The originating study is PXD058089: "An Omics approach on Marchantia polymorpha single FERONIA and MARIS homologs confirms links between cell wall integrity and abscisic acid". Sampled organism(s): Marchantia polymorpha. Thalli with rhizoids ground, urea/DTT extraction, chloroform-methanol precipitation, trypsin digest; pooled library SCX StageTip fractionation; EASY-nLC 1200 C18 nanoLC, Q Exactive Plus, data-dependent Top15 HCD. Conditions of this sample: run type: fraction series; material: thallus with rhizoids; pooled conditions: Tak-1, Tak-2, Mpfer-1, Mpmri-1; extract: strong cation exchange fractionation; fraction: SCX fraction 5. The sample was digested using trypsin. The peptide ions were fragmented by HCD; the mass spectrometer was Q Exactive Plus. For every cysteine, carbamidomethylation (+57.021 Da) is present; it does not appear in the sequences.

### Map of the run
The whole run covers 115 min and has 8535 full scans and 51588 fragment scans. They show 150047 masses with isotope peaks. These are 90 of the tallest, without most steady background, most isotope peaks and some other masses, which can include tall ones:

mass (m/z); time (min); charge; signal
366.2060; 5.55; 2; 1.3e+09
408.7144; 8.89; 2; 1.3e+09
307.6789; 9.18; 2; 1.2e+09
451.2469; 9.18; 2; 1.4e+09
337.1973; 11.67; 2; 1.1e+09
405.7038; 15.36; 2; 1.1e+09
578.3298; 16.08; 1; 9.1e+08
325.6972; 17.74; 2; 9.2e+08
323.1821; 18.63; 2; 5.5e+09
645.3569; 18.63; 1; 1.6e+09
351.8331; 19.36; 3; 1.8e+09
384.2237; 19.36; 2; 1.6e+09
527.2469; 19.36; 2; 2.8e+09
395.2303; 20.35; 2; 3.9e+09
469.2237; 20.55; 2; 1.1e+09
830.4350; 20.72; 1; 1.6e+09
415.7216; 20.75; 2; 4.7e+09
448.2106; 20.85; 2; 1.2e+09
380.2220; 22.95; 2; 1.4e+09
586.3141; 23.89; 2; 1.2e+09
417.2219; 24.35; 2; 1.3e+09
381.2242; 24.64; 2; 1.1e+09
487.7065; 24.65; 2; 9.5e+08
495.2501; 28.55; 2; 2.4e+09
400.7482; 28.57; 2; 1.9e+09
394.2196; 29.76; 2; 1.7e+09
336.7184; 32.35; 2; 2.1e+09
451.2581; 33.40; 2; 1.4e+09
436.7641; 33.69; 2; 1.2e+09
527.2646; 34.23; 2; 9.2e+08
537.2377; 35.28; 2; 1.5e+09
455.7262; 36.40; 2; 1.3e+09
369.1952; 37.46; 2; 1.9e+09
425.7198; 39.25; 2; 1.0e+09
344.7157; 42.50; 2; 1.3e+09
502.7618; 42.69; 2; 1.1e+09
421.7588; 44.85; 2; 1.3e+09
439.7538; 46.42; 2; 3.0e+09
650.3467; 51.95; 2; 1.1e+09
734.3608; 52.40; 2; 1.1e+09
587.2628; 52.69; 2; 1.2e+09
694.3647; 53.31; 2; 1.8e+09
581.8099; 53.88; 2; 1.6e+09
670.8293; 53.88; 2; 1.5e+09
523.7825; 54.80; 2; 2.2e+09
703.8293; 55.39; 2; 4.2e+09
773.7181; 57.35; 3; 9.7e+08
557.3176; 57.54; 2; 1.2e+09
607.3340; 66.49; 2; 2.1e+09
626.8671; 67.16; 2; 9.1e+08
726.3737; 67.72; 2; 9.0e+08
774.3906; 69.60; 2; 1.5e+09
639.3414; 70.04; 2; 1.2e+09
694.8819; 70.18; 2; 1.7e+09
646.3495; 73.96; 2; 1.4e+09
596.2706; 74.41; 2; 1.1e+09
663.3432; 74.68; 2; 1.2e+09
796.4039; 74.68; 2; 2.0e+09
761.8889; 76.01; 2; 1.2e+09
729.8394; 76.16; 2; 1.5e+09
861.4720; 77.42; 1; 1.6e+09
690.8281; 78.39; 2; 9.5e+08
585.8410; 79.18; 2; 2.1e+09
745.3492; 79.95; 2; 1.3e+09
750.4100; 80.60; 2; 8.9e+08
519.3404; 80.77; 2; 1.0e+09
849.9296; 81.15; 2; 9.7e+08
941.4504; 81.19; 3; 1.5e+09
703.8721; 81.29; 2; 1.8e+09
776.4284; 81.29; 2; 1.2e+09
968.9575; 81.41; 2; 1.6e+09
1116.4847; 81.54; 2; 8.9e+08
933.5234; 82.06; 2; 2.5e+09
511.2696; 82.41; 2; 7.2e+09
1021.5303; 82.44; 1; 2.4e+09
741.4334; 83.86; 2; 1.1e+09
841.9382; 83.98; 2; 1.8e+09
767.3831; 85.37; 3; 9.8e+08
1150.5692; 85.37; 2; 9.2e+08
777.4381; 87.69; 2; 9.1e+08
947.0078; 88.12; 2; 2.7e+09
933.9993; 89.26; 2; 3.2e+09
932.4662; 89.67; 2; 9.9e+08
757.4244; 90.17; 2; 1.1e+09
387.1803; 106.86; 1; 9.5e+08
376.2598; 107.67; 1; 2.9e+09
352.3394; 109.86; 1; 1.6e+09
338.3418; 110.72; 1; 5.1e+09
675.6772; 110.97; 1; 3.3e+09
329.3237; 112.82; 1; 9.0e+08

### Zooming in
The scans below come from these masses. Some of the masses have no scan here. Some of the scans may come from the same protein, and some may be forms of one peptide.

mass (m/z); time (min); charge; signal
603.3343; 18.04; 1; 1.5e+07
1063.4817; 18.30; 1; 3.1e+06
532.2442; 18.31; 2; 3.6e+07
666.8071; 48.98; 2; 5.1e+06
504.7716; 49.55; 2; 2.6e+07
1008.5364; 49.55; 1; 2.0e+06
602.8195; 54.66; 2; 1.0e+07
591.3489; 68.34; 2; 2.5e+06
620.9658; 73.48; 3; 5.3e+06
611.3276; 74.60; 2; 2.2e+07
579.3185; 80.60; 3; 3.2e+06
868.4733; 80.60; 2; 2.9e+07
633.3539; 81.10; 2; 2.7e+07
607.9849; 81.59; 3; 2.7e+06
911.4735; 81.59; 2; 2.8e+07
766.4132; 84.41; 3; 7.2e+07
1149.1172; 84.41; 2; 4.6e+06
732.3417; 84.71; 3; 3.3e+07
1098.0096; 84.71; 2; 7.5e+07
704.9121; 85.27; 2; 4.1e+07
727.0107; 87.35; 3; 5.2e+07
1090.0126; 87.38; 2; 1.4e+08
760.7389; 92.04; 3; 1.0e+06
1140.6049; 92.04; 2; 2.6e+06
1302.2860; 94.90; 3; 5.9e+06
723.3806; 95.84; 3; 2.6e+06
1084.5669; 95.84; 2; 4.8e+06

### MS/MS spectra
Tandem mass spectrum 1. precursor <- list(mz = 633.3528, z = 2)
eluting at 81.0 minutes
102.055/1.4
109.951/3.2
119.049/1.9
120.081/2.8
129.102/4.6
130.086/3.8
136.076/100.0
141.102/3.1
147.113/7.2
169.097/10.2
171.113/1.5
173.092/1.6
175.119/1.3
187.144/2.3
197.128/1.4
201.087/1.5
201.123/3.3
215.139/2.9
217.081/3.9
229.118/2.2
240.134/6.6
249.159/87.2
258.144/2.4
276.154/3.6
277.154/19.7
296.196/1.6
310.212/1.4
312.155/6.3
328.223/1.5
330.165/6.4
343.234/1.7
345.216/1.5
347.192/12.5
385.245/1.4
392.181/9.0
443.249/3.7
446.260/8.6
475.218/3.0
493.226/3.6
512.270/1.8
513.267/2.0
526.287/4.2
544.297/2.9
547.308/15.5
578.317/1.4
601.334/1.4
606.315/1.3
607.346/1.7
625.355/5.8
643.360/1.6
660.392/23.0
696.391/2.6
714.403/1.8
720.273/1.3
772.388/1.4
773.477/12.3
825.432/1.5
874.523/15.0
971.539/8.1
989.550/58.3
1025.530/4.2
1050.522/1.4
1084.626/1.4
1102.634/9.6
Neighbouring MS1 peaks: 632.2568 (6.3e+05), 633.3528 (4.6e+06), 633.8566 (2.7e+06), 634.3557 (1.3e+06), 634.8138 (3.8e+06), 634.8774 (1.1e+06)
Labelled peaks: 147.113 [y1] | 276.154 [y2] | 347.192 [y3] | 446.260 [y4] | 547.308 [y5] | 660.392 [y6] | 773.477 [y7] | 874.523 [y8] | 989.550 [y9] | 1102.634 [y10] | 277.154 [b2] | 392.181 [b3] | 493.226 [b4] | 606.315 [b5] | 129.102 [y1-H2O] | 130.086 [y1-NH3] | 258.144 [y2-H2O] | 330.165 [y3-NH3] | 643.360 [y6-NH3] | 971.539 [y9-H2O] | 1084.626 [y10-H2O] | 475.218 [b4-H2O] | 249.159 [a2] | 578.317 [a5] | 171.113 [int. VA] | 173.092 [int. AE-CO] | 187.144 [int. TL-CO] | 197.128 [int. TL-H2O] | 201.087 [int. AE] | 201.123 [int. TV] | 215.139 [int. TL] | 217.081 [int. DT] | 229.118 [int. LD] | 310.212 [int. TLL-H2O] | 328.223 [int. TLL] | 385.245 [int. LTVA] | 443.249 [int. LDTL] | 102.055 [E immonium] | 136.076 [Y immonium]
Peptide candidates:
#1 YLDTLLTVAEK [99%]

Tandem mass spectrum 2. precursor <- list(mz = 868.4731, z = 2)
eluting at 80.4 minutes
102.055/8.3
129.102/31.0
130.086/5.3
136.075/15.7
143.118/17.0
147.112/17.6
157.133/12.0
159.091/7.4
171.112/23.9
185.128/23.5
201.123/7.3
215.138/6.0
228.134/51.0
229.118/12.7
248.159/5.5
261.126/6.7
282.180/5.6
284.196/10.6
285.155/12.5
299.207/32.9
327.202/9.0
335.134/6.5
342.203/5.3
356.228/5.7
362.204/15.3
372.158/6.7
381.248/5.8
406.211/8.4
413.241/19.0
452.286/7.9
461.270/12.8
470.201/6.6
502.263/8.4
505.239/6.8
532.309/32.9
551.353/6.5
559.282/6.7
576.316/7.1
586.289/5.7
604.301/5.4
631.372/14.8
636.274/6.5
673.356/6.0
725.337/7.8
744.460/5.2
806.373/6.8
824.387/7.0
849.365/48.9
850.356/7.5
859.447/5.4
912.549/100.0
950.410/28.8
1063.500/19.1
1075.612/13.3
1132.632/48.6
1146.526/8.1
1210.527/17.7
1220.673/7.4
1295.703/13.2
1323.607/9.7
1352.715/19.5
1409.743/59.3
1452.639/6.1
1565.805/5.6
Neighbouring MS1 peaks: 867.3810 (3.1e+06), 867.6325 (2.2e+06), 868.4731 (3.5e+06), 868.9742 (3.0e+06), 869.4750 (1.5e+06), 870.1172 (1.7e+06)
Labelled peaks: 147.112 [y1] | 248.159 [y2] | 362.204 [y3] | 461.270 [y4] | 532.309 [y5] | 631.372 [y6] | 744.460 [y7] | 912.549 [y9] | 1075.612 [y10] | 1132.632 [y11] | 1295.703 [y12] | 1352.715 [y13] | 1409.743 [y14] | 171.112 [b2] | 228.134 [b3] | 327.202 [b4] | 604.301 [b7] | 824.387 [b9] | 129.102 [y1-H2O] | 130.086 [y1-NH3] | 806.373 [b9-H2O] | 143.118 [a2] | 299.207 [a4] | 576.316 [a7] | 157.133 [int. AL-CO] | 185.128 [int. AL] | 282.180 [int. PAL] | 284.196 [int. ALV] | 285.155 [int. AVN] | 335.134 [int. GGYG] | 381.248 [int. PALV] | 452.286 [int. PALVA] | 551.353 [int. PALVAV] | 136.075 [Y immonium]
Peptide candidates:
#1 AVGVGGYGYPALVAVNTK [99%]

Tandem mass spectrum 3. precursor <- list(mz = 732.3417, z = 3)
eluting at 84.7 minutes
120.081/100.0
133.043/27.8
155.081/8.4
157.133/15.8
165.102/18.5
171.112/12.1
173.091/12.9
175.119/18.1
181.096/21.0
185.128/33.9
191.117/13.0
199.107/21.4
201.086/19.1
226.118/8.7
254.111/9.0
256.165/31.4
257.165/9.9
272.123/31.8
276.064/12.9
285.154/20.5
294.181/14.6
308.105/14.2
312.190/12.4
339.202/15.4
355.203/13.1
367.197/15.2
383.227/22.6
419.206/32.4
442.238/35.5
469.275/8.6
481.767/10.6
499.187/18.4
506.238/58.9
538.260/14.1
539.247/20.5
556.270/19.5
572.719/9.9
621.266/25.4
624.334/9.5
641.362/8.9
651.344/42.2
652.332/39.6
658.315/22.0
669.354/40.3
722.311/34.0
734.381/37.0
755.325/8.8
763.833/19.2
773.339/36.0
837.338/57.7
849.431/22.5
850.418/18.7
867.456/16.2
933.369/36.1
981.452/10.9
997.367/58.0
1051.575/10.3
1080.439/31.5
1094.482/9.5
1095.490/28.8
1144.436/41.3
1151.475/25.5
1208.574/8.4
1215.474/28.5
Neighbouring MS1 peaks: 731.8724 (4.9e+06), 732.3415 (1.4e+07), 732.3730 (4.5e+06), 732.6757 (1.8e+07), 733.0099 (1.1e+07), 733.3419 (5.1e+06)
Labelled peaks: 175.119 [y1] | 419.206 [y3] | 506.238 [y4] | 621.266 [y5] | 722.311 [y6] | 837.338 [y7] | 997.367 [y8] | 499.187 [y8 2+] | 1144.436 [y9] | 572.719 [y9 2+] | 1215.474 [y10] | 763.833 [y13 2+] | 201.086 [b2] | 272.123 [b3] | 556.270 [b6] | 669.354 [b7] | 867.456 [b9] | 1051.575 [b11] | 442.238 [y4-CH4SO] | 658.315 [y6-CH4SO] | 773.339 [y7-CH4SO] | 933.369 [y8-CH4SO] | 1080.439 [y9-CH4SO] | 1151.475 [y10-CH4SO] | 755.325 [y13-NH3 2+] | 254.111 [b3-H2O] | 367.197 [b4-H2O] | 538.260 [b6-H2O] | 539.247 [b6-NH3] | 651.344 [b7-H2O] | 652.332 [b7-NH3] | 173.091 [a2] | 641.362 [a7] | 157.133 [int. AL-CO] | 171.112 [int. LG] | 181.096 [int. PT-H2O] | 185.128 [int. AL] | 199.107 [int. PT] | 256.165 [int. AAL] | 276.064 [int. CD] | 285.154 [int. LGN] | 294.181 [int. IPT-H2O] | 308.105 [int. FC] | 312.190 [int. IPT] | 383.227 [int. PTIA] | 120.081 [F immonium] | 133.043 [C(cam) immonium]
Peptide candidates:
#1 EAALGNIPTIAFCDTDSPM[+15.9949]R [99%]

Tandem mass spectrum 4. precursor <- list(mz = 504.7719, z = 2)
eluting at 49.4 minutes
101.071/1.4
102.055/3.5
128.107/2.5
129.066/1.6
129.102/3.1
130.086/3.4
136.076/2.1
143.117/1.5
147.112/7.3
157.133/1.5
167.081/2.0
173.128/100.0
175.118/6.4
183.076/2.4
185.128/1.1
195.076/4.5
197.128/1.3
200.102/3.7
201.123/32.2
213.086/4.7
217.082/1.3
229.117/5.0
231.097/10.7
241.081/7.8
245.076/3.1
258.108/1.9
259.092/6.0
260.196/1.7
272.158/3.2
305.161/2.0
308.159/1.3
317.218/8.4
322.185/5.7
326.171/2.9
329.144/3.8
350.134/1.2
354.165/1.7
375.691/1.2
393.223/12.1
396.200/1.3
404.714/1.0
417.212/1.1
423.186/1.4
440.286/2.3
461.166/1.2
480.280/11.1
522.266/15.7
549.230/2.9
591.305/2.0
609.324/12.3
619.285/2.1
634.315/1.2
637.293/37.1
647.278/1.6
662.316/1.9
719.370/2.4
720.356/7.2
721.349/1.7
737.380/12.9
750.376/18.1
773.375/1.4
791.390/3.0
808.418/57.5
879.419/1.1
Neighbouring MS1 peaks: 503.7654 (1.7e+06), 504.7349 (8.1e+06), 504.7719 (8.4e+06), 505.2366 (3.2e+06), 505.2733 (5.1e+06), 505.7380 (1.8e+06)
Labelled peaks: 147.112 [y1] | 260.196 [y2] | 317.218 [y3] | 480.280 [y4] | 609.324 [y5] | 737.380 [y6] | 808.418 [y7] | 404.714 [y7 2+] | 201.123 [b2] | 272.158 [b3] | 129.102 [y1-H2O] | 130.086 [y1-NH3] | 719.370 [y6-H2O] | 720.356 [y6-NH3] | 791.390 [y7-NH3] | 396.200 [y7-NH3 2+] | 173.128 [a2] | 157.133 [int. LA-CO] | 185.128 [int. LA] | 200.102 [int. AQ] | 258.108 [int. QE] | 329.144 [int. AQE] | 350.134 [int. EYG] | 101.071 [Q immonium] | 102.055 [E immonium] | 136.076 [Y immonium]
Peptide candidates:
#1 SLAQEYGIK [99%]
Probable second peptide in the scan: EEIDEAFR [z=2] - 175.118 [y1] | 259.092 [b2] | 322.185 [y2] | 393.223 [y3] | 522.266 [y4] | 637.293 [y5] | 750.376 [y6] | 879.419 [y7]

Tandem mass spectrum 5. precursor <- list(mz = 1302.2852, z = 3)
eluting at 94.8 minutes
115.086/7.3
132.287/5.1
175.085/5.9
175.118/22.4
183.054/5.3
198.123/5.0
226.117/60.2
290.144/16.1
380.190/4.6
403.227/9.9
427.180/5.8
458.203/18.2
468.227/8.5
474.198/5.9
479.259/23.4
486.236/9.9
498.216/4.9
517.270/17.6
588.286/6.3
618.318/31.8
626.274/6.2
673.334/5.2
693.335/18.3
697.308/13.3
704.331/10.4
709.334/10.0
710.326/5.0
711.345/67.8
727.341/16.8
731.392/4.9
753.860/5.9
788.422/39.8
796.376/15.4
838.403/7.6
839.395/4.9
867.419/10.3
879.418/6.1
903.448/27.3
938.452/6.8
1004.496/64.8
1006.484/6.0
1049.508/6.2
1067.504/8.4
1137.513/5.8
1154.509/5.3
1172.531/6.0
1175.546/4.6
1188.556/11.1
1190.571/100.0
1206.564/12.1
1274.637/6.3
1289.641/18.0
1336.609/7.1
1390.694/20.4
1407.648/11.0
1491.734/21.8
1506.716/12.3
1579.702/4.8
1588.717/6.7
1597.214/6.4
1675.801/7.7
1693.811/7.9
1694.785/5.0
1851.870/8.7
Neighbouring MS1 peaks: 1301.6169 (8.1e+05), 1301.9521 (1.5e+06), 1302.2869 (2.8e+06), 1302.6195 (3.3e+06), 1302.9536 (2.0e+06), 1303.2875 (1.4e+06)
Labelled peaks: none made
Peptide candidates: no peptide assigned

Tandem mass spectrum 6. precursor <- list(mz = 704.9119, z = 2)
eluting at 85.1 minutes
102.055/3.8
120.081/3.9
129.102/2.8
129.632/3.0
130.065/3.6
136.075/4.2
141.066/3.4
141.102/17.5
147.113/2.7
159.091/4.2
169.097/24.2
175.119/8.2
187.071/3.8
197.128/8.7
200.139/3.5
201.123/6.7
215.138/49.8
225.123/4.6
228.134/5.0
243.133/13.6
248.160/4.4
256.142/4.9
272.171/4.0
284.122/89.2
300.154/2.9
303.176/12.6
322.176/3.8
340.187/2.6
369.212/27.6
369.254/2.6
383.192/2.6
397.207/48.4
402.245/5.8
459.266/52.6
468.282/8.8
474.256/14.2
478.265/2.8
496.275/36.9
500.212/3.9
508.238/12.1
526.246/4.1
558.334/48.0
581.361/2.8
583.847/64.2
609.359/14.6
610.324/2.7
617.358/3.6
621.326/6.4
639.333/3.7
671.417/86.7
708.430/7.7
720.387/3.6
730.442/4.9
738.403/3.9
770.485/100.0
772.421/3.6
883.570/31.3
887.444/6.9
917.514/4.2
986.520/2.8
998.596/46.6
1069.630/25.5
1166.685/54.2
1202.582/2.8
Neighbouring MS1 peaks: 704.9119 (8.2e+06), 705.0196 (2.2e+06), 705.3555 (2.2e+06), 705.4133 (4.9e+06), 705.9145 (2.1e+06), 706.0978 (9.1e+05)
Labelled peaks: none made
Peptide candidates: not identified

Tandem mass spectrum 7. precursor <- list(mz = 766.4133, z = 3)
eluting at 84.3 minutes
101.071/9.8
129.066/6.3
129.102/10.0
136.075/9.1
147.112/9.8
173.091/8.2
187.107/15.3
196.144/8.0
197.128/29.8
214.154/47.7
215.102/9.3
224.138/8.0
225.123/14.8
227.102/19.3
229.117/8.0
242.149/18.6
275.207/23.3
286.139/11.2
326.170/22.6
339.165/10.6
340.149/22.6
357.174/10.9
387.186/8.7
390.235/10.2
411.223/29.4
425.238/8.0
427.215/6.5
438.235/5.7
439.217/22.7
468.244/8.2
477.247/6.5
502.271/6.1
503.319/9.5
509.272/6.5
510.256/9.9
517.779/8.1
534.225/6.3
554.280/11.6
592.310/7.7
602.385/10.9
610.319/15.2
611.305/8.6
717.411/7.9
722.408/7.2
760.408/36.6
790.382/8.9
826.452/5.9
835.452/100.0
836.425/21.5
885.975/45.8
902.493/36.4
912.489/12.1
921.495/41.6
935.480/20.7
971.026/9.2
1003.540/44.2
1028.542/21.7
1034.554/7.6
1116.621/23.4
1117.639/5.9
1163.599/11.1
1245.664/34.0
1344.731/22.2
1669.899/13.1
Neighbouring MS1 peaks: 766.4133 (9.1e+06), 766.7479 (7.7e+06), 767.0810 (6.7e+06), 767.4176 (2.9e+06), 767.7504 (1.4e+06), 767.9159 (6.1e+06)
Labelled peaks: 147.112 [y1] | 275.207 [y2] | 390.235 [y3] | 503.319 [y4] | 602.385 [y5] | 717.411 [y6] | 902.493 [y8] | 1003.540 [y9] | 502.271 [y9 2+] | 1116.621 [y10] | 1245.664 [y11] | 1344.731 [y12] | 722.408 [y13 2+] | 1669.899 [y15] | 835.452 [y15 2+] | 885.975 [y16 2+] | 921.495 [y17 2+] | 971.026 [y18 2+] | 1028.542 [y19 2+] | 242.149 [b2] | 357.174 [b3] | 129.102 [y1-H2O] | 187.107 [y3-NH3 2+] | 826.452 [y15-H2O 2+] | 912.489 [y17-H2O 2+] | 224.138 [b2-H2O] | 225.123 [b2-NH3] | 339.165 [b3-H2O] | 340.149 [b3-NH3] | 438.235 [b4-H2O] | 439.217 [b4-NH3] | 509.272 [b5-H2O] | 510.256 [b5-NH3] | 610.319 [b6-H2O] | 611.305 [b6-NH3] | 935.480 [b9-H2O] | 1034.554 [b10-H2O] | 1163.599 [b11-H2O] | 101.071 [a1] | 214.154 [a2] | 760.408 [p-H2O 3+] | 173.091 [int. AT] | 215.102 [int. DV] | 227.102 [int. PE] | 229.117 [int. LD] | 286.139 [int. DVA] | 326.170 [int. PEV] | 387.186 [int. DVAT] | 425.238 [int. PEVV] | 427.215 [int. TPEV] | 554.280 [int. PEVVE]
Peptide candidates:
#1 QLDVATPEVVELTGQDVLDKK [99%]

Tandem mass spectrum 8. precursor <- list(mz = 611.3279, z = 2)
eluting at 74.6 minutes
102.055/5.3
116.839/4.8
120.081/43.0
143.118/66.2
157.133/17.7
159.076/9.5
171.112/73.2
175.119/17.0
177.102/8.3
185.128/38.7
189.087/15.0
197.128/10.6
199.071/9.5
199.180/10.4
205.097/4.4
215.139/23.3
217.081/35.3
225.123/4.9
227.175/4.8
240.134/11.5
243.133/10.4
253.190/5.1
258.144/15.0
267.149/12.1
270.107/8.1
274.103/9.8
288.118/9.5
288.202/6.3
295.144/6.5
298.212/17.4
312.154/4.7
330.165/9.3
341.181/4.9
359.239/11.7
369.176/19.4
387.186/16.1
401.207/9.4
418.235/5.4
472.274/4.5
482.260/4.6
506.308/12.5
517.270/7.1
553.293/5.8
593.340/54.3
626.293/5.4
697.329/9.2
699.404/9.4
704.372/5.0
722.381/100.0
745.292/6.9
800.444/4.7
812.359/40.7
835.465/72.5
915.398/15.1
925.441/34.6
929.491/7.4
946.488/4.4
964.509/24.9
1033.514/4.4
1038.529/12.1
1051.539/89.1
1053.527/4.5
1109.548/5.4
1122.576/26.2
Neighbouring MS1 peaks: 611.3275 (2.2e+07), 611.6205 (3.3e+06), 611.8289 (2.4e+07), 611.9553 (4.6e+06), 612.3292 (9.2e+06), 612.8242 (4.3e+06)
Labelled peaks: 175.119 [y1] | 288.202 [y2] | 359.239 [y3] | 506.308 [y4] | 593.340 [y5] | 722.381 [y6] | 835.465 [y7] | 418.235 [y7 2+] | 964.509 [y8] | 1051.539 [y9] | 1122.576 [y10] | 171.112 [b2] | 258.144 [b3] | 387.186 [b4] | 704.372 [y6-H2O] | 517.270 [y9-H2O 2+] | 240.134 [b3-H2O] | 369.176 [b4-H2O] | 482.260 [b5-H2O] | 143.118 [a2] | 157.133 [int. AL-CO] | 159.076 [int. AS] | 185.128 [int. AL] | 189.087 [int. SE-CO] | 199.071 [int. SE-H2O] | 215.139 [int. EI-CO] | 217.081 [int. SE] | 225.123 [int. EI-H2O] | 243.133 [int. EI] | 270.107 [int. ASE-H2O] | 288.118 [int. ASE] | 312.154 [int. SEI-H2O] | 330.165 [int. SEI] | 102.055 [E immonium] | 120.081 [F immonium]
Peptide candidates:
#1 VASEIESFALR [99%]

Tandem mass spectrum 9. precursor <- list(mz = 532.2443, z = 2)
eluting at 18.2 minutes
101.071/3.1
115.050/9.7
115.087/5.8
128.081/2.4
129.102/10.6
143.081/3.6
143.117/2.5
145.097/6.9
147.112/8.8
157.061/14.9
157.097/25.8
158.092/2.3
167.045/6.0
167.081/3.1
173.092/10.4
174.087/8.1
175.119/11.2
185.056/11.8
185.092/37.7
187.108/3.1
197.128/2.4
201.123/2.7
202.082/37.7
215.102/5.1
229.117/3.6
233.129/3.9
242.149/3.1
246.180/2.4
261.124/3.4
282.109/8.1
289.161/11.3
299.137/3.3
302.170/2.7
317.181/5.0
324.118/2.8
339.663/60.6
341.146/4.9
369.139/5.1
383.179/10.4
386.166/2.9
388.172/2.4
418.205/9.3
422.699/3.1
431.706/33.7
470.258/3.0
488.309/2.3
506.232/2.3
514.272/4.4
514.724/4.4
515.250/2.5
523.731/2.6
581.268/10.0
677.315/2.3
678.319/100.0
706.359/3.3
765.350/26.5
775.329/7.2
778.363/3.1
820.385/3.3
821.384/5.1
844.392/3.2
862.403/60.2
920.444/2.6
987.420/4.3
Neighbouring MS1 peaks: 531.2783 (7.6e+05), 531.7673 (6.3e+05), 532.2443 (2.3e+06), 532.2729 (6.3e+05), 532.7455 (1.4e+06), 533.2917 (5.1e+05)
Labelled peaks: 175.119 [y1] | 289.161 [y3] | 418.205 [y4] | 581.268 [y5] | 678.319 [y6] | 339.663 [y6 2+] | 765.350 [y7] | 383.179 [y7 2+] | 862.403 [y8] | 431.706 [y8 2+] | 202.082 [b2] | 299.137 [b3] | 386.166 [b4] | 775.329 [b7] | 158.092 [y1-NH3] | 844.392 [y8-H2O] | 422.699 [y8-H2O 2+] | 185.056 [b2-NH3] | 282.109 [b3-NH3] | 369.139 [b4-NH3] | 174.087 [a2] | 523.731 [p-NH3 2+] | 115.050 [int. GG] | 157.097 [int. PS-CO] | 167.081 [int. PS-H2O] | 185.092 [int. PS] | 233.129 [int. PY-CO] | 261.124 [int. PY]
Peptide candidates:
#1 SNPSPYEGGR [99%]

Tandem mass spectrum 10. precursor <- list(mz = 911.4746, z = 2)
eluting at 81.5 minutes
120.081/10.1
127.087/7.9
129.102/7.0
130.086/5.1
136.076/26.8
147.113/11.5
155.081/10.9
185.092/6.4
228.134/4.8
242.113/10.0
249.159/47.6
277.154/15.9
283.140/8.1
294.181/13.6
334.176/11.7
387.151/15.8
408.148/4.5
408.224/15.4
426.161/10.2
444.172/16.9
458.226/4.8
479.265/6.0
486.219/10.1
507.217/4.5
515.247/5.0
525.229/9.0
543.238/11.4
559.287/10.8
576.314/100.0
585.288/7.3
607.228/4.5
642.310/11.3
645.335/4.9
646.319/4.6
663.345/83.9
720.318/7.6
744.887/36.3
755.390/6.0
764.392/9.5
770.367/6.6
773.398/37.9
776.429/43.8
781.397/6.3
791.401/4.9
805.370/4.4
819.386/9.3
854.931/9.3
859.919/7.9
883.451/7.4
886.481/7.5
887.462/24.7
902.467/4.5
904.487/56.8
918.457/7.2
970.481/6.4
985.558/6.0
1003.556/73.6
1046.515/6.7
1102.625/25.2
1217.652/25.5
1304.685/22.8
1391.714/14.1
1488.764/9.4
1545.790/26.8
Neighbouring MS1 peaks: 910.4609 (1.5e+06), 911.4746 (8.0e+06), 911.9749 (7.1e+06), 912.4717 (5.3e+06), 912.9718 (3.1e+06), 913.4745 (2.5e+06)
Labelled peaks: 147.113 [y1] | 294.181 [y2] | 408.224 [y3] | 479.265 [y4] | 576.314 [y5] | 663.345 [y6] | 776.429 [y7] | 904.487 [y8] | 1003.556 [y9] | 1102.625 [y10] | 1217.652 [y11] | 1304.685 [y12] | 1391.714 [y13] | 1488.764 [y14] | 744.887 [y14 2+] | 1545.790 [y15] | 773.398 [y15 2+] | 854.931 [y16 2+] | 277.154 [b2] | 334.176 [b3] | 720.318 [b7] | 819.386 [b8] | 918.457 [b9] | 1046.515 [b10] | 129.102 [y1-H2O] | 130.086 [y1-NH3] | 559.287 [y5-NH3] | 645.335 [y6-H2O] | 646.319 [y6-NH3] | 886.481 [y8-H2O] | 887.462 [y8-NH3] | 764.392 [y15-H2O 2+] | 249.159 [a2] | 902.467 [p-H2O 2+] | 127.087 [int. GP-CO] | 155.081 [int. GP] | 185.092 [int. PS] | 228.134 [int. VQ] | 242.113 [int. GPS] | 283.140 [int. PAN] | 387.151 [int. PSSD] | 486.219 [int. PSSDV] | 585.288 [int. PSSDVV] | 120.081 [F immonium] | 136.076 [Y immonium]
Peptide candidates:
#1 LYGPSSDVVQLSPANFK [99%]

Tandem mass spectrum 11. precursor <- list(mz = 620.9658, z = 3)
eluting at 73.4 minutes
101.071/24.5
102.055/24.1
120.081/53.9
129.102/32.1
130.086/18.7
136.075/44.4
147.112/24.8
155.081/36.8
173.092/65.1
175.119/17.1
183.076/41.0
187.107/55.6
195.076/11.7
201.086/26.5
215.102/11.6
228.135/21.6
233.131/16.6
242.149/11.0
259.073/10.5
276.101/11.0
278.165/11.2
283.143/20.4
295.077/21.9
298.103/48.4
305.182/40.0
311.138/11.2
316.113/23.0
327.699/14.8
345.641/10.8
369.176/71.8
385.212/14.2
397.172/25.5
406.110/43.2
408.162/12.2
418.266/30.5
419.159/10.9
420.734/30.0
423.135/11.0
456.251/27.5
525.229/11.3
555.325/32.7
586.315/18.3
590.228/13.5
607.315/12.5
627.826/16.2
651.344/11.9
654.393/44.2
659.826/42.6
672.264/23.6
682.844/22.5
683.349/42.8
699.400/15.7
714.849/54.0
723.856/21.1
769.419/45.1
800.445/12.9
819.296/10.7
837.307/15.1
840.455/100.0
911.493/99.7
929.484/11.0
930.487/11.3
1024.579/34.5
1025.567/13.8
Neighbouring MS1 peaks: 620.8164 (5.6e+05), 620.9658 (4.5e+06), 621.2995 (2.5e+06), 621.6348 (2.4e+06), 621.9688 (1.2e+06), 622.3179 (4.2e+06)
Labelled peaks: 147.112 [y1] | 305.182 [y3] | 418.266 [y4] | 555.325 [y5] | 278.165 [y5 2+] | 654.393 [y6] | 327.699 [y6 2+] | 769.419 [y7] | 385.212 [y7 2+] | 840.455 [y8] | 420.734 [y8 2+] | 911.493 [y9] | 456.251 [y9 2+] | 1024.579 [y10] | 586.315 [y11 2+] | 659.826 [y12 2+] | 723.856 [y13 2+] | 201.086 [b2] | 316.113 [b3] | 837.307 [b7] | 129.102 [y1-H2O] | 130.086 [y1-NH3] | 627.826 [y12-CH4SO 2+] | 714.849 [y13-H2O 2+] | 183.076 [b2-H2O] | 298.103 [b3-H2O] | 397.172 [b4-H2O] | 525.229 [b5-H2O] | 672.264 [b6-H2O] | 819.296 [b7-H2O] | 102.055 [a1] | 173.092 [a2] | 187.107 [int. DV-CO] | 215.102 [int. DV] | 228.135 [int. VQ] | 276.101 [int. QM[+15.9949]] | 295.077 [int. M[+15.9949]M[+15.9949]] | 408.162 [int. M[+15.9949]M[+15.9949]L] | 423.135 [int. QM[+15.9949]M[+15.9949]] | 101.071 [Q immonium]
Peptide candidates:
#1 EADVQM[+15.9949]M[+15.9949]LAADVHLGTK [99%]

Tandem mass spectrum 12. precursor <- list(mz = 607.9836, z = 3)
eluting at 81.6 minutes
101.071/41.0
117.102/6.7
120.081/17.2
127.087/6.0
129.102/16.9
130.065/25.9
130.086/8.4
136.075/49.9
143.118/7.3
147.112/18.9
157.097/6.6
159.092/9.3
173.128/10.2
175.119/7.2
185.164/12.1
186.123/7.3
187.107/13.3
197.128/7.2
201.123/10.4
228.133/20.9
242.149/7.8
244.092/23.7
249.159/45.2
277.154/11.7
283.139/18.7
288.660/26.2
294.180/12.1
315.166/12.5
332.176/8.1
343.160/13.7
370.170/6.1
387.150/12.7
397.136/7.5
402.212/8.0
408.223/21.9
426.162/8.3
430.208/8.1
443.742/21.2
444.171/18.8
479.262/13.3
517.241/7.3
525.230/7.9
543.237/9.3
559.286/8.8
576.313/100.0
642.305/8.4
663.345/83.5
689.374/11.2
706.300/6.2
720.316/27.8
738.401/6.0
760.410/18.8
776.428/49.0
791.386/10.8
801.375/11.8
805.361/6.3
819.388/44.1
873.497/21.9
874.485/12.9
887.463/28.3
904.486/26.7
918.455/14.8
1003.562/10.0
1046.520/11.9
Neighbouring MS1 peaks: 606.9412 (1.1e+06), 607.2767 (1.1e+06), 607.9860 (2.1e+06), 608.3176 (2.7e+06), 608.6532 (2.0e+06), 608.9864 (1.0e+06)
The same neutral mass as scan 10, at another charge and at about the same time. The peaks in common include scan 10's y2, y3, y4, y5, y6, y7, y8 and y9.
Labelled peaks: 147.112 [y1] | 294.180 [y2] | 408.223 [y3] | 479.262 [y4] | 576.313 [y5] | 288.660 [y5 2+] | 663.345 [y6] | 332.176 [y6 2+] | 776.428 [y7] | 904.486 [y8] | 1003.562 [y9] | 277.154 [b2] | 720.316 [b7] | 819.388 [b8] | 918.455 [b9] | 1046.520 [b10] | 129.102 [y1-H2O] | 130.086 [y1-NH3] | 559.286 [y5-NH3] | 887.463 [y8-NH3] | 443.742 [y8-H2O 2+] | 801.375 [b8-H2O] | 249.159 [a2] | 173.128 [int. LS-CO] | 201.123 [int. LS] | 228.133 [int. VQ] | 242.149 [int. QL] | 283.139 [int. PAN] | 370.170 [int. SPAN] | 387.150 [int. PSSD] | 430.208 [int. PANF] | 101.071 [Q immonium] | 120.081 [F immonium] | 136.075 [Y immonium]
Peptide candidates:
#1 LYGPSSDVVQLSPANFK [99%]

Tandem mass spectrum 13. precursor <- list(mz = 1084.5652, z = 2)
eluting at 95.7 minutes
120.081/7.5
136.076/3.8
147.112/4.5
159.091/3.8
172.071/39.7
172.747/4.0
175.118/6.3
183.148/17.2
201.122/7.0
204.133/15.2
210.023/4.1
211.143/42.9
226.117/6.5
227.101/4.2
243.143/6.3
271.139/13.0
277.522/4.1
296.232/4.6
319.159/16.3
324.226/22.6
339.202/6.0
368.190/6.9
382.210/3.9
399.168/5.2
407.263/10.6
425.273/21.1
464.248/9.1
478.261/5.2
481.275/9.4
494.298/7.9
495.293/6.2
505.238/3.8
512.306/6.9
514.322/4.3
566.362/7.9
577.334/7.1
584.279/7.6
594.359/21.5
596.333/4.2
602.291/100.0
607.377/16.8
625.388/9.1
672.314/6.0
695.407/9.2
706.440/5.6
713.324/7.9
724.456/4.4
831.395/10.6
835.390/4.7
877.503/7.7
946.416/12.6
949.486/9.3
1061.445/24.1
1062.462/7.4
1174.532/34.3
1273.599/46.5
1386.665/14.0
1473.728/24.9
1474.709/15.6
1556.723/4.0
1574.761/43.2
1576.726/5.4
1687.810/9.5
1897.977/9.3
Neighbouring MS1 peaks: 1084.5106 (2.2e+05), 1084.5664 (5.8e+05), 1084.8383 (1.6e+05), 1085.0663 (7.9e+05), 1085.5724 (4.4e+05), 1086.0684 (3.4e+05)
Labelled peaks: 147.112 [y1] | 204.133 [y2] | 319.159 [y3] | 505.238 [y4] | 602.291 [y5] | 831.395 [y7] | 946.416 [y8] | 1061.445 [y9] | 1174.532 [y10] | 1273.599 [y11] | 1473.728 [y13] | 1574.761 [y14] | 1897.977 [y17] | 949.486 [y17 2+] | 172.071 [b2] | 271.139 [b3] | 368.190 [b4] | 481.275 [b5] | 594.359 [b6] | 695.407 [b7] | 584.279 [y5-H2O] | 713.324 [y6-NH3] | 464.248 [b5-NH3] | 577.334 [b6-NH3] | 877.503 [b9-H2O] | 243.143 [a3] | 566.362 [a6] | 183.148 [int. PL-CO] | 201.122 [int. SI] | 211.143 [int. PL] | 226.117 [int. QP] | 324.226 [int. PLI] | 425.273 [int. PLIT] | 512.306 [int. PLITS] | 625.388 [int. PLITSI] | 159.091 [W immonium]
Peptide candidates:
#1 GNVPLITSIVLDDTQPWDGK [99%]

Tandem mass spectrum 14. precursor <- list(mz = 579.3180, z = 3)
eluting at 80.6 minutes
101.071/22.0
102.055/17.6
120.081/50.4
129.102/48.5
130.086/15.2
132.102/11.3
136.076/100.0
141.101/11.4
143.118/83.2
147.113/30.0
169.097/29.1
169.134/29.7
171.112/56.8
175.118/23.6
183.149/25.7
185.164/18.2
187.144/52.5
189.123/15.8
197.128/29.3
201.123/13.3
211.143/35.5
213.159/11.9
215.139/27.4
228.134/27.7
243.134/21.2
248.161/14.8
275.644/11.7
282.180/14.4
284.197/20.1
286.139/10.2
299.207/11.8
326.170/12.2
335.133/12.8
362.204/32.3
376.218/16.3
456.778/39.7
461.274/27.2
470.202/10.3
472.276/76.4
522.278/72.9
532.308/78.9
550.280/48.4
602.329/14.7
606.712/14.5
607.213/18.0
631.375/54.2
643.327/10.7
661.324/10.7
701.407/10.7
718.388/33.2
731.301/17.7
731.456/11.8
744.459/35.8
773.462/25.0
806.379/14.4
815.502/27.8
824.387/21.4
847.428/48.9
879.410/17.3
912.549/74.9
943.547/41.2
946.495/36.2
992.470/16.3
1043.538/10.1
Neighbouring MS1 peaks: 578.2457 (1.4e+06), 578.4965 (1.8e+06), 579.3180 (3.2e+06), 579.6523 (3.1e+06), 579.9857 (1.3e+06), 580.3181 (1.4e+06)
The same neutral mass as scan 2, in a different charge state and at about the same time. Shared peaks include scan 2's y1, y2, y3, y4, y5, y6, y7 and y9.
Labelled peaks: 147.113 [y1] | 248.161 [y2] | 362.204 [y3] | 461.274 [y4] | 532.308 [y5] | 631.375 [y6] | 744.459 [y7] | 815.502 [y8] | 912.549 [y9] | 456.778 [y9 2+] | 171.112 [b2] | 228.134 [b3] | 661.324 [b8] | 824.387 [b9] | 129.102 [y1-H2O] | 130.086 [y1-NH3] | 806.379 [b9-H2O] | 143.118 [a2] | 141.101 [int. PA-CO] | 169.097 [int. PA] | 185.164 [int. LV-CO] | 213.159 [int. LV] | 282.180 [int. PAL] | 284.197 [int. ALV] | 335.133 [int. GGYG] | 136.076 [Y immonium]
Peptide candidates:
#1 AVGVGGYGYPALVAVNTK [99%]

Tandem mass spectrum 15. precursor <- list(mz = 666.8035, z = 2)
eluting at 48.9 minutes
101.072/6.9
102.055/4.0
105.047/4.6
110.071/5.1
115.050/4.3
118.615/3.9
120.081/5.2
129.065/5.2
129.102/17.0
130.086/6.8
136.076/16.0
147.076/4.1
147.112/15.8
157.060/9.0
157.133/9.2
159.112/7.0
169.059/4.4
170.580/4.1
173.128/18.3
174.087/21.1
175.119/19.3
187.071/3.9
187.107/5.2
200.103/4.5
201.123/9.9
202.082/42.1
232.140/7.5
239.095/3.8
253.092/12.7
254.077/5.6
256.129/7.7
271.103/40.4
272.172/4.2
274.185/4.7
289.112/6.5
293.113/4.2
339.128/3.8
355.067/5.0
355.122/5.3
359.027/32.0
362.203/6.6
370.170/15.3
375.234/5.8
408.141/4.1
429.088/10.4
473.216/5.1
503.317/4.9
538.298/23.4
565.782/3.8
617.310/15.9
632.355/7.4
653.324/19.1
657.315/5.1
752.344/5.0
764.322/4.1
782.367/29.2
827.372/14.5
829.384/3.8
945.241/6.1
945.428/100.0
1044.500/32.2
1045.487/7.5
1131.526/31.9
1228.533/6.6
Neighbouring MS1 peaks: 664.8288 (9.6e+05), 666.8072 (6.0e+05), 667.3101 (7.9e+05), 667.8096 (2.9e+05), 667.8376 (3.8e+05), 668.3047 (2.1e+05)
Labelled peaks: 175.119 [y1] | 274.185 [y2] | 375.234 [y3] | 538.298 [y4] | 653.324 [y5] | 782.367 [y6] | 945.428 [y7] | 473.216 [y7 2+] | 1044.500 [y8] | 1131.526 [y9] | 202.082 [b2] | 289.112 [b3] | 271.103 [b3-H2O] | 370.170 [b4-H2O] | 174.087 [a2] | 159.112 [int. SV-CO] | 173.128 [int. TV-CO] | 187.107 [int. SV] | 201.123 [int. TV] | 293.113 [int. YE] | 408.141 [int. YED] | 102.055 [E immonium] | 136.076 [Y immonium]
Peptide candidates:
#1 NSSVYEDYTVR [90%]

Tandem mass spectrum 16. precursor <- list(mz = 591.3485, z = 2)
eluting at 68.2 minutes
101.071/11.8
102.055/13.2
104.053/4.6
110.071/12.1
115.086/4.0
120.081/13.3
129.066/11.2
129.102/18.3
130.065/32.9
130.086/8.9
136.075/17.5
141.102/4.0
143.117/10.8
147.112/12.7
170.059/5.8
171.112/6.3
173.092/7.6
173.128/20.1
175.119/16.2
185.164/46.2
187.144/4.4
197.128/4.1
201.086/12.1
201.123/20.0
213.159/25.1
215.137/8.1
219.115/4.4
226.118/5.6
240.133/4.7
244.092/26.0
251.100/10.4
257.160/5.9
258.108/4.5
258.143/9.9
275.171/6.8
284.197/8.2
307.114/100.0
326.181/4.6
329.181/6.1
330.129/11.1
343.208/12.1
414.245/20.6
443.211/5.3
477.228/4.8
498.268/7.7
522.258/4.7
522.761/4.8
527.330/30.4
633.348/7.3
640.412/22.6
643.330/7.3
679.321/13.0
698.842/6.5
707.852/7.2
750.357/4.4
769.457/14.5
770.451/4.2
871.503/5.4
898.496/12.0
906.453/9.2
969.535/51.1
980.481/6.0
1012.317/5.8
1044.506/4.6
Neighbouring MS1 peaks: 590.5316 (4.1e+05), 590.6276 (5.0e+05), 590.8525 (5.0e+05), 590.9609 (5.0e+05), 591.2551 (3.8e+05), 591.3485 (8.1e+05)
Labelled peaks: 175.119 [y1] | 343.208 [y3] | 414.245 [y4] | 527.330 [y5] | 640.412 [y6] | 769.457 [y7] | 898.496 [y8] | 969.535 [y9] | 213.159 [b2] | 284.197 [b3] | 326.181 [y3-NH3] | 185.164 [a2] | 240.133 [int. APA] | 330.129 [int. AEE] | 443.211 [int. AEEI] | 102.055 [E immonium]
Peptide candidates:
#1 LVAEEIIAPAR [99%]

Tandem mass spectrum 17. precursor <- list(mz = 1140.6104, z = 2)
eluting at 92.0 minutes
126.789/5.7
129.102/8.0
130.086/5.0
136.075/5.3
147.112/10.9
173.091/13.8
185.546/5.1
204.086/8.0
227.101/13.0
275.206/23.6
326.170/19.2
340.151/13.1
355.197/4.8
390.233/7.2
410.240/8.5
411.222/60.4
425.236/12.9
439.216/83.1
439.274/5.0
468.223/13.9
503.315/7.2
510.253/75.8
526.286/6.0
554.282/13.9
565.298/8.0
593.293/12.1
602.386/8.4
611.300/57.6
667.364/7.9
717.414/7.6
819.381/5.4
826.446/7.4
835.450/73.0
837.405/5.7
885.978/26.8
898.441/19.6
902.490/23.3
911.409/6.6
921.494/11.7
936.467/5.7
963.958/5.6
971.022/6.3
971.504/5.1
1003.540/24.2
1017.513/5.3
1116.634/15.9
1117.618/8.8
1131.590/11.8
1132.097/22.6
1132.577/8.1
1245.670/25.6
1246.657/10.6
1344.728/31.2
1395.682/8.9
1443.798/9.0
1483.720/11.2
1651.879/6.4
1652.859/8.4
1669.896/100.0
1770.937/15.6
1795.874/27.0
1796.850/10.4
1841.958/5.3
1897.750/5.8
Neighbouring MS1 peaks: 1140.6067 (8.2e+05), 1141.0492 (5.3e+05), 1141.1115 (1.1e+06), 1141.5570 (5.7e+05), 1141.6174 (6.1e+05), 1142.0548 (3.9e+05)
Against scan 7, this peptide measures about 17.01 Da lighter. Shared peaks include that scan's y10, y11, y12, y15, y15 2+, y16 2+, y17 2+ and y18 2+.
Labelled peaks: 147.112 [y1] | 275.206 [y2] | 390.233 [y3] | 503.315 [y4] | 602.386 [y5] | 717.414 [y6] | 902.490 [y8] | 1003.540 [y9] | 1116.634 [y10] | 1245.670 [y11] | 1344.728 [y12] | 1443.798 [y13] | 1669.896 [y15] | 835.450 [y15 2+] | 1770.937 [y16] | 885.978 [y16 2+] | 1841.958 [y17] | 921.494 [y17 2+] | 971.022 [y18 2+] | 340.151 [b3] | 439.216 [b4] | 510.253 [b5] | 611.300 [b6] | 837.405 [b8] | 936.467 [b9] | 129.102 [y1-H2O] | 130.086 [y1-NH3] | 1651.879 [y15-H2O] | 1652.859 [y15-NH3] | 826.446 [y15-H2O 2+] | 593.293 [b6-H2O] | 819.381 [b8-H2O] | 1017.513 [b10-H2O] | 411.222 [a4] | 1131.590 [p-H2O 2+] | 1132.097 [p-NH3 2+] | 173.091 [int. AT] | 227.101 [int. PE] | 326.170 [int. PEV] | 425.236 [int. PEVV] | 554.282 [int. PEVVE] | 667.364 [int. PEVVEL]
Peptide candidates:
#1 [-17.0265]-QLDVATPEVVELTGQDVLDKK [90%]

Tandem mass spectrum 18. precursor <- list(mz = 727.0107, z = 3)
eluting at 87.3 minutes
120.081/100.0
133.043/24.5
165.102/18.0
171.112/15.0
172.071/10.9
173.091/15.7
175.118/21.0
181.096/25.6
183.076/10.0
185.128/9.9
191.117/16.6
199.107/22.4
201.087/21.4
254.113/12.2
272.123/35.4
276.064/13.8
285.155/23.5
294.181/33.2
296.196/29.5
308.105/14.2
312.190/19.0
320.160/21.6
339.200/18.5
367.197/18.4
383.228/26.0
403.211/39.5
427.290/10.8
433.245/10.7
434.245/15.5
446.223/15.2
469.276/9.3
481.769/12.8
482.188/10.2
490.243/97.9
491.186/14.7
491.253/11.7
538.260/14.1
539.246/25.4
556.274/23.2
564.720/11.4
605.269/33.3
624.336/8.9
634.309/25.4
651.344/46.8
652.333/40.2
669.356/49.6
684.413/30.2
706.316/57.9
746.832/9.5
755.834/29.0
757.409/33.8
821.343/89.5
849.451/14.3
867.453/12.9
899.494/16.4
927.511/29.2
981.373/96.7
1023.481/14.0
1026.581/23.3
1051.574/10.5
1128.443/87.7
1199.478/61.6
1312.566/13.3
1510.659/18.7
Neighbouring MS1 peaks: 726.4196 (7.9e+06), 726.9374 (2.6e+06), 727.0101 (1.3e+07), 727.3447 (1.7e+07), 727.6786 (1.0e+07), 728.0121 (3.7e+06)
Against scan 3, the neutral mass is about 15.99 Da lighter. The peaks in common include that scan's b2, b3, b6, b7, b9, b11 and y1. Shifted by that mass: scan 3's y3 to 403.211, y4 to 490.243, y5 to 605.269, y6 to 706.316, y7 to 821.343.
Labelled peaks: 175.118 [y1] | 403.211 [y3] | 490.243 [y4] | 605.269 [y5] | 706.316 [y6] | 821.343 [y7] | 981.373 [y8] | 491.186 [y8 2+] | 1128.443 [y9] | 564.720 [y9 2+] | 1199.478 [y10] | 1312.566 [y11] | 1510.659 [y13] | 755.834 [y13 2+] | 201.087 [b2] | 272.123 [b3] | 556.274 [b6] | 669.356 [b7] | 867.453 [b9] | 1051.574 [b11] | 482.188 [y8-H2O 2+] | 746.832 [y13-H2O 2+] | 183.076 [b2-H2O] | 254.113 [b3-H2O] | 367.197 [b4-H2O] | 538.260 [b6-H2O] | 539.246 [b6-NH3] | 651.344 [b7-H2O] | 652.333 [b7-NH3] | 849.451 [b9-H2O] | 173.091 [a2] | 171.112 [int. LG] | 172.071 [int. GN] | 181.096 [int. PT-H2O] | 185.128 [int. AL] | 199.107 [int. PT] | 276.064 [int. CD] | 285.155 [int. LGN] | 294.181 [int. IPT-H2O] | 308.105 [int. FC] | 312.190 [int. IPT] | 383.228 [int. PTIA] | 433.245 [int. TIAF] | 120.081 [F immonium] | 133.043 [C(cam) immonium]
Peptide candidates:
#1 EAALGNIPTIAFCDTDSPMR [99%]

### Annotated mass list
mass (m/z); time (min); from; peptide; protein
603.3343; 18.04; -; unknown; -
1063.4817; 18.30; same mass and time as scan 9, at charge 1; SNPSPYEGGR; protein disulfide-isomerase (A0A176WGK3)
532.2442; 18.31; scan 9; SNPSPYEGGR; protein disulfide-isomerase (A0A176WGK3)
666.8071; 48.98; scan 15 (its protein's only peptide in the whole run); NSSVYEDYTVR; Nitroreductase domain-containing protein (A0A176VB70) (rests on one peptide)
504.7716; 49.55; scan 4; SLAQEYGIK; protein disulfide-isomerase (A0A176WGK3)
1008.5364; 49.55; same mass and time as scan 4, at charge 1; SLAQEYGIK; protein disulfide-isomerase (A0A176WGK3)
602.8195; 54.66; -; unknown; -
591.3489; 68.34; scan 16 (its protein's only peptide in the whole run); LVAEEIIAPAR; ATP citrate synthase (A0A176WMW6) (rests on one peptide)
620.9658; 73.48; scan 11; EADVQM[+15.9949]M[+15.9949]LAADVHLGTK; Small ribosomal subunit protein uS2 (A0A176VH07)
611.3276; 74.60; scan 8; VASEIESFALR; protein disulfide-isomerase (A0A176WGK3)
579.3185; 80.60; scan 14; AVGVGGYGYPALVAVNTK; protein disulfide-isomerase (A0A176WGK3)
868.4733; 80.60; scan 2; AVGVGGYGYPALVAVNTK; protein disulfide-isomerase (A0A176WGK3)
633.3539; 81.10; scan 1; YLDTLLTVAEK; protein disulfide-isomerase (A0A176WGK3)
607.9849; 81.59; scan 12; LYGPSSDVVQLSPANFK; protein disulfide-isomerase (A0A176WGK3)
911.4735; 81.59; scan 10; LYGPSSDVVQLSPANFK; protein disulfide-isomerase (A0A176WGK3)
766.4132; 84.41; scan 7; QLDVATPEVVELTGQDVLDKK; protein disulfide-isomerase (A0A176WGK3)
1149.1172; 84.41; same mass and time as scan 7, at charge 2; QLDVATPEVVELTGQDVLDKK; protein disulfide-isomerase (A0A176WGK3)
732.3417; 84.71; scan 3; EAALGNIPTIAFCDTDSPM[+15.9949]R; Small ribosomal subunit protein uS2 (A0A176VH07)
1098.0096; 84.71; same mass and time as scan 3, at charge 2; EAALGNIPTIAFCDTDSPM[+15.9949]R; Small ribosomal subunit protein uS2 (A0A176VH07)
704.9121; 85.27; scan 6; unknown; -
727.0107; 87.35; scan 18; EAALGNIPTIAFCDTDSPMR; Small ribosomal subunit protein uS2 (A0A176VH07)
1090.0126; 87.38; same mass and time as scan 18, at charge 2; EAALGNIPTIAFCDTDSPMR; Small ribosomal subunit protein uS2 (A0A176VH07)
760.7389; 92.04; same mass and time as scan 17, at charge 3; [-17.0265]-QLDVATPEVVELTGQDVLDKK; protein disulfide-isomerase (A0A176WGK3)
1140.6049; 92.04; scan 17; [-17.0265]-QLDVATPEVVELTGQDVLDKK; protein disulfide-isomerase (A0A176WGK3)
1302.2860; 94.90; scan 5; unknown; -
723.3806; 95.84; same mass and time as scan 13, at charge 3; GNVPLITSIVLDDTQPWDGK; protein disulfide-isomerase (A0A176WGK3)
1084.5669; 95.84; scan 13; GNVPLITSIVLDDTQPWDGK; protein disulfide-isomerase (A0A176WGK3)

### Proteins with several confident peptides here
- Scans 1, 2, 4, 7, 8, 9, 10, 12, 13, 14 and 17: 8 peptides of protein disulfide-isomerase (AXG93_1793s1430, A0A176WGK3). These scans cover residues 26-42, 94-102, 242-283, 309-319, 341-358 and 387-406 of its 431 residues.
- Scans 3, 11 and 18: 2 peptides of Small ribosomal subunit protein uS2 (AXG93_4751s1100, A0A176VH07). These scans cover residues 7-23 and 131-150 of its 308 residues.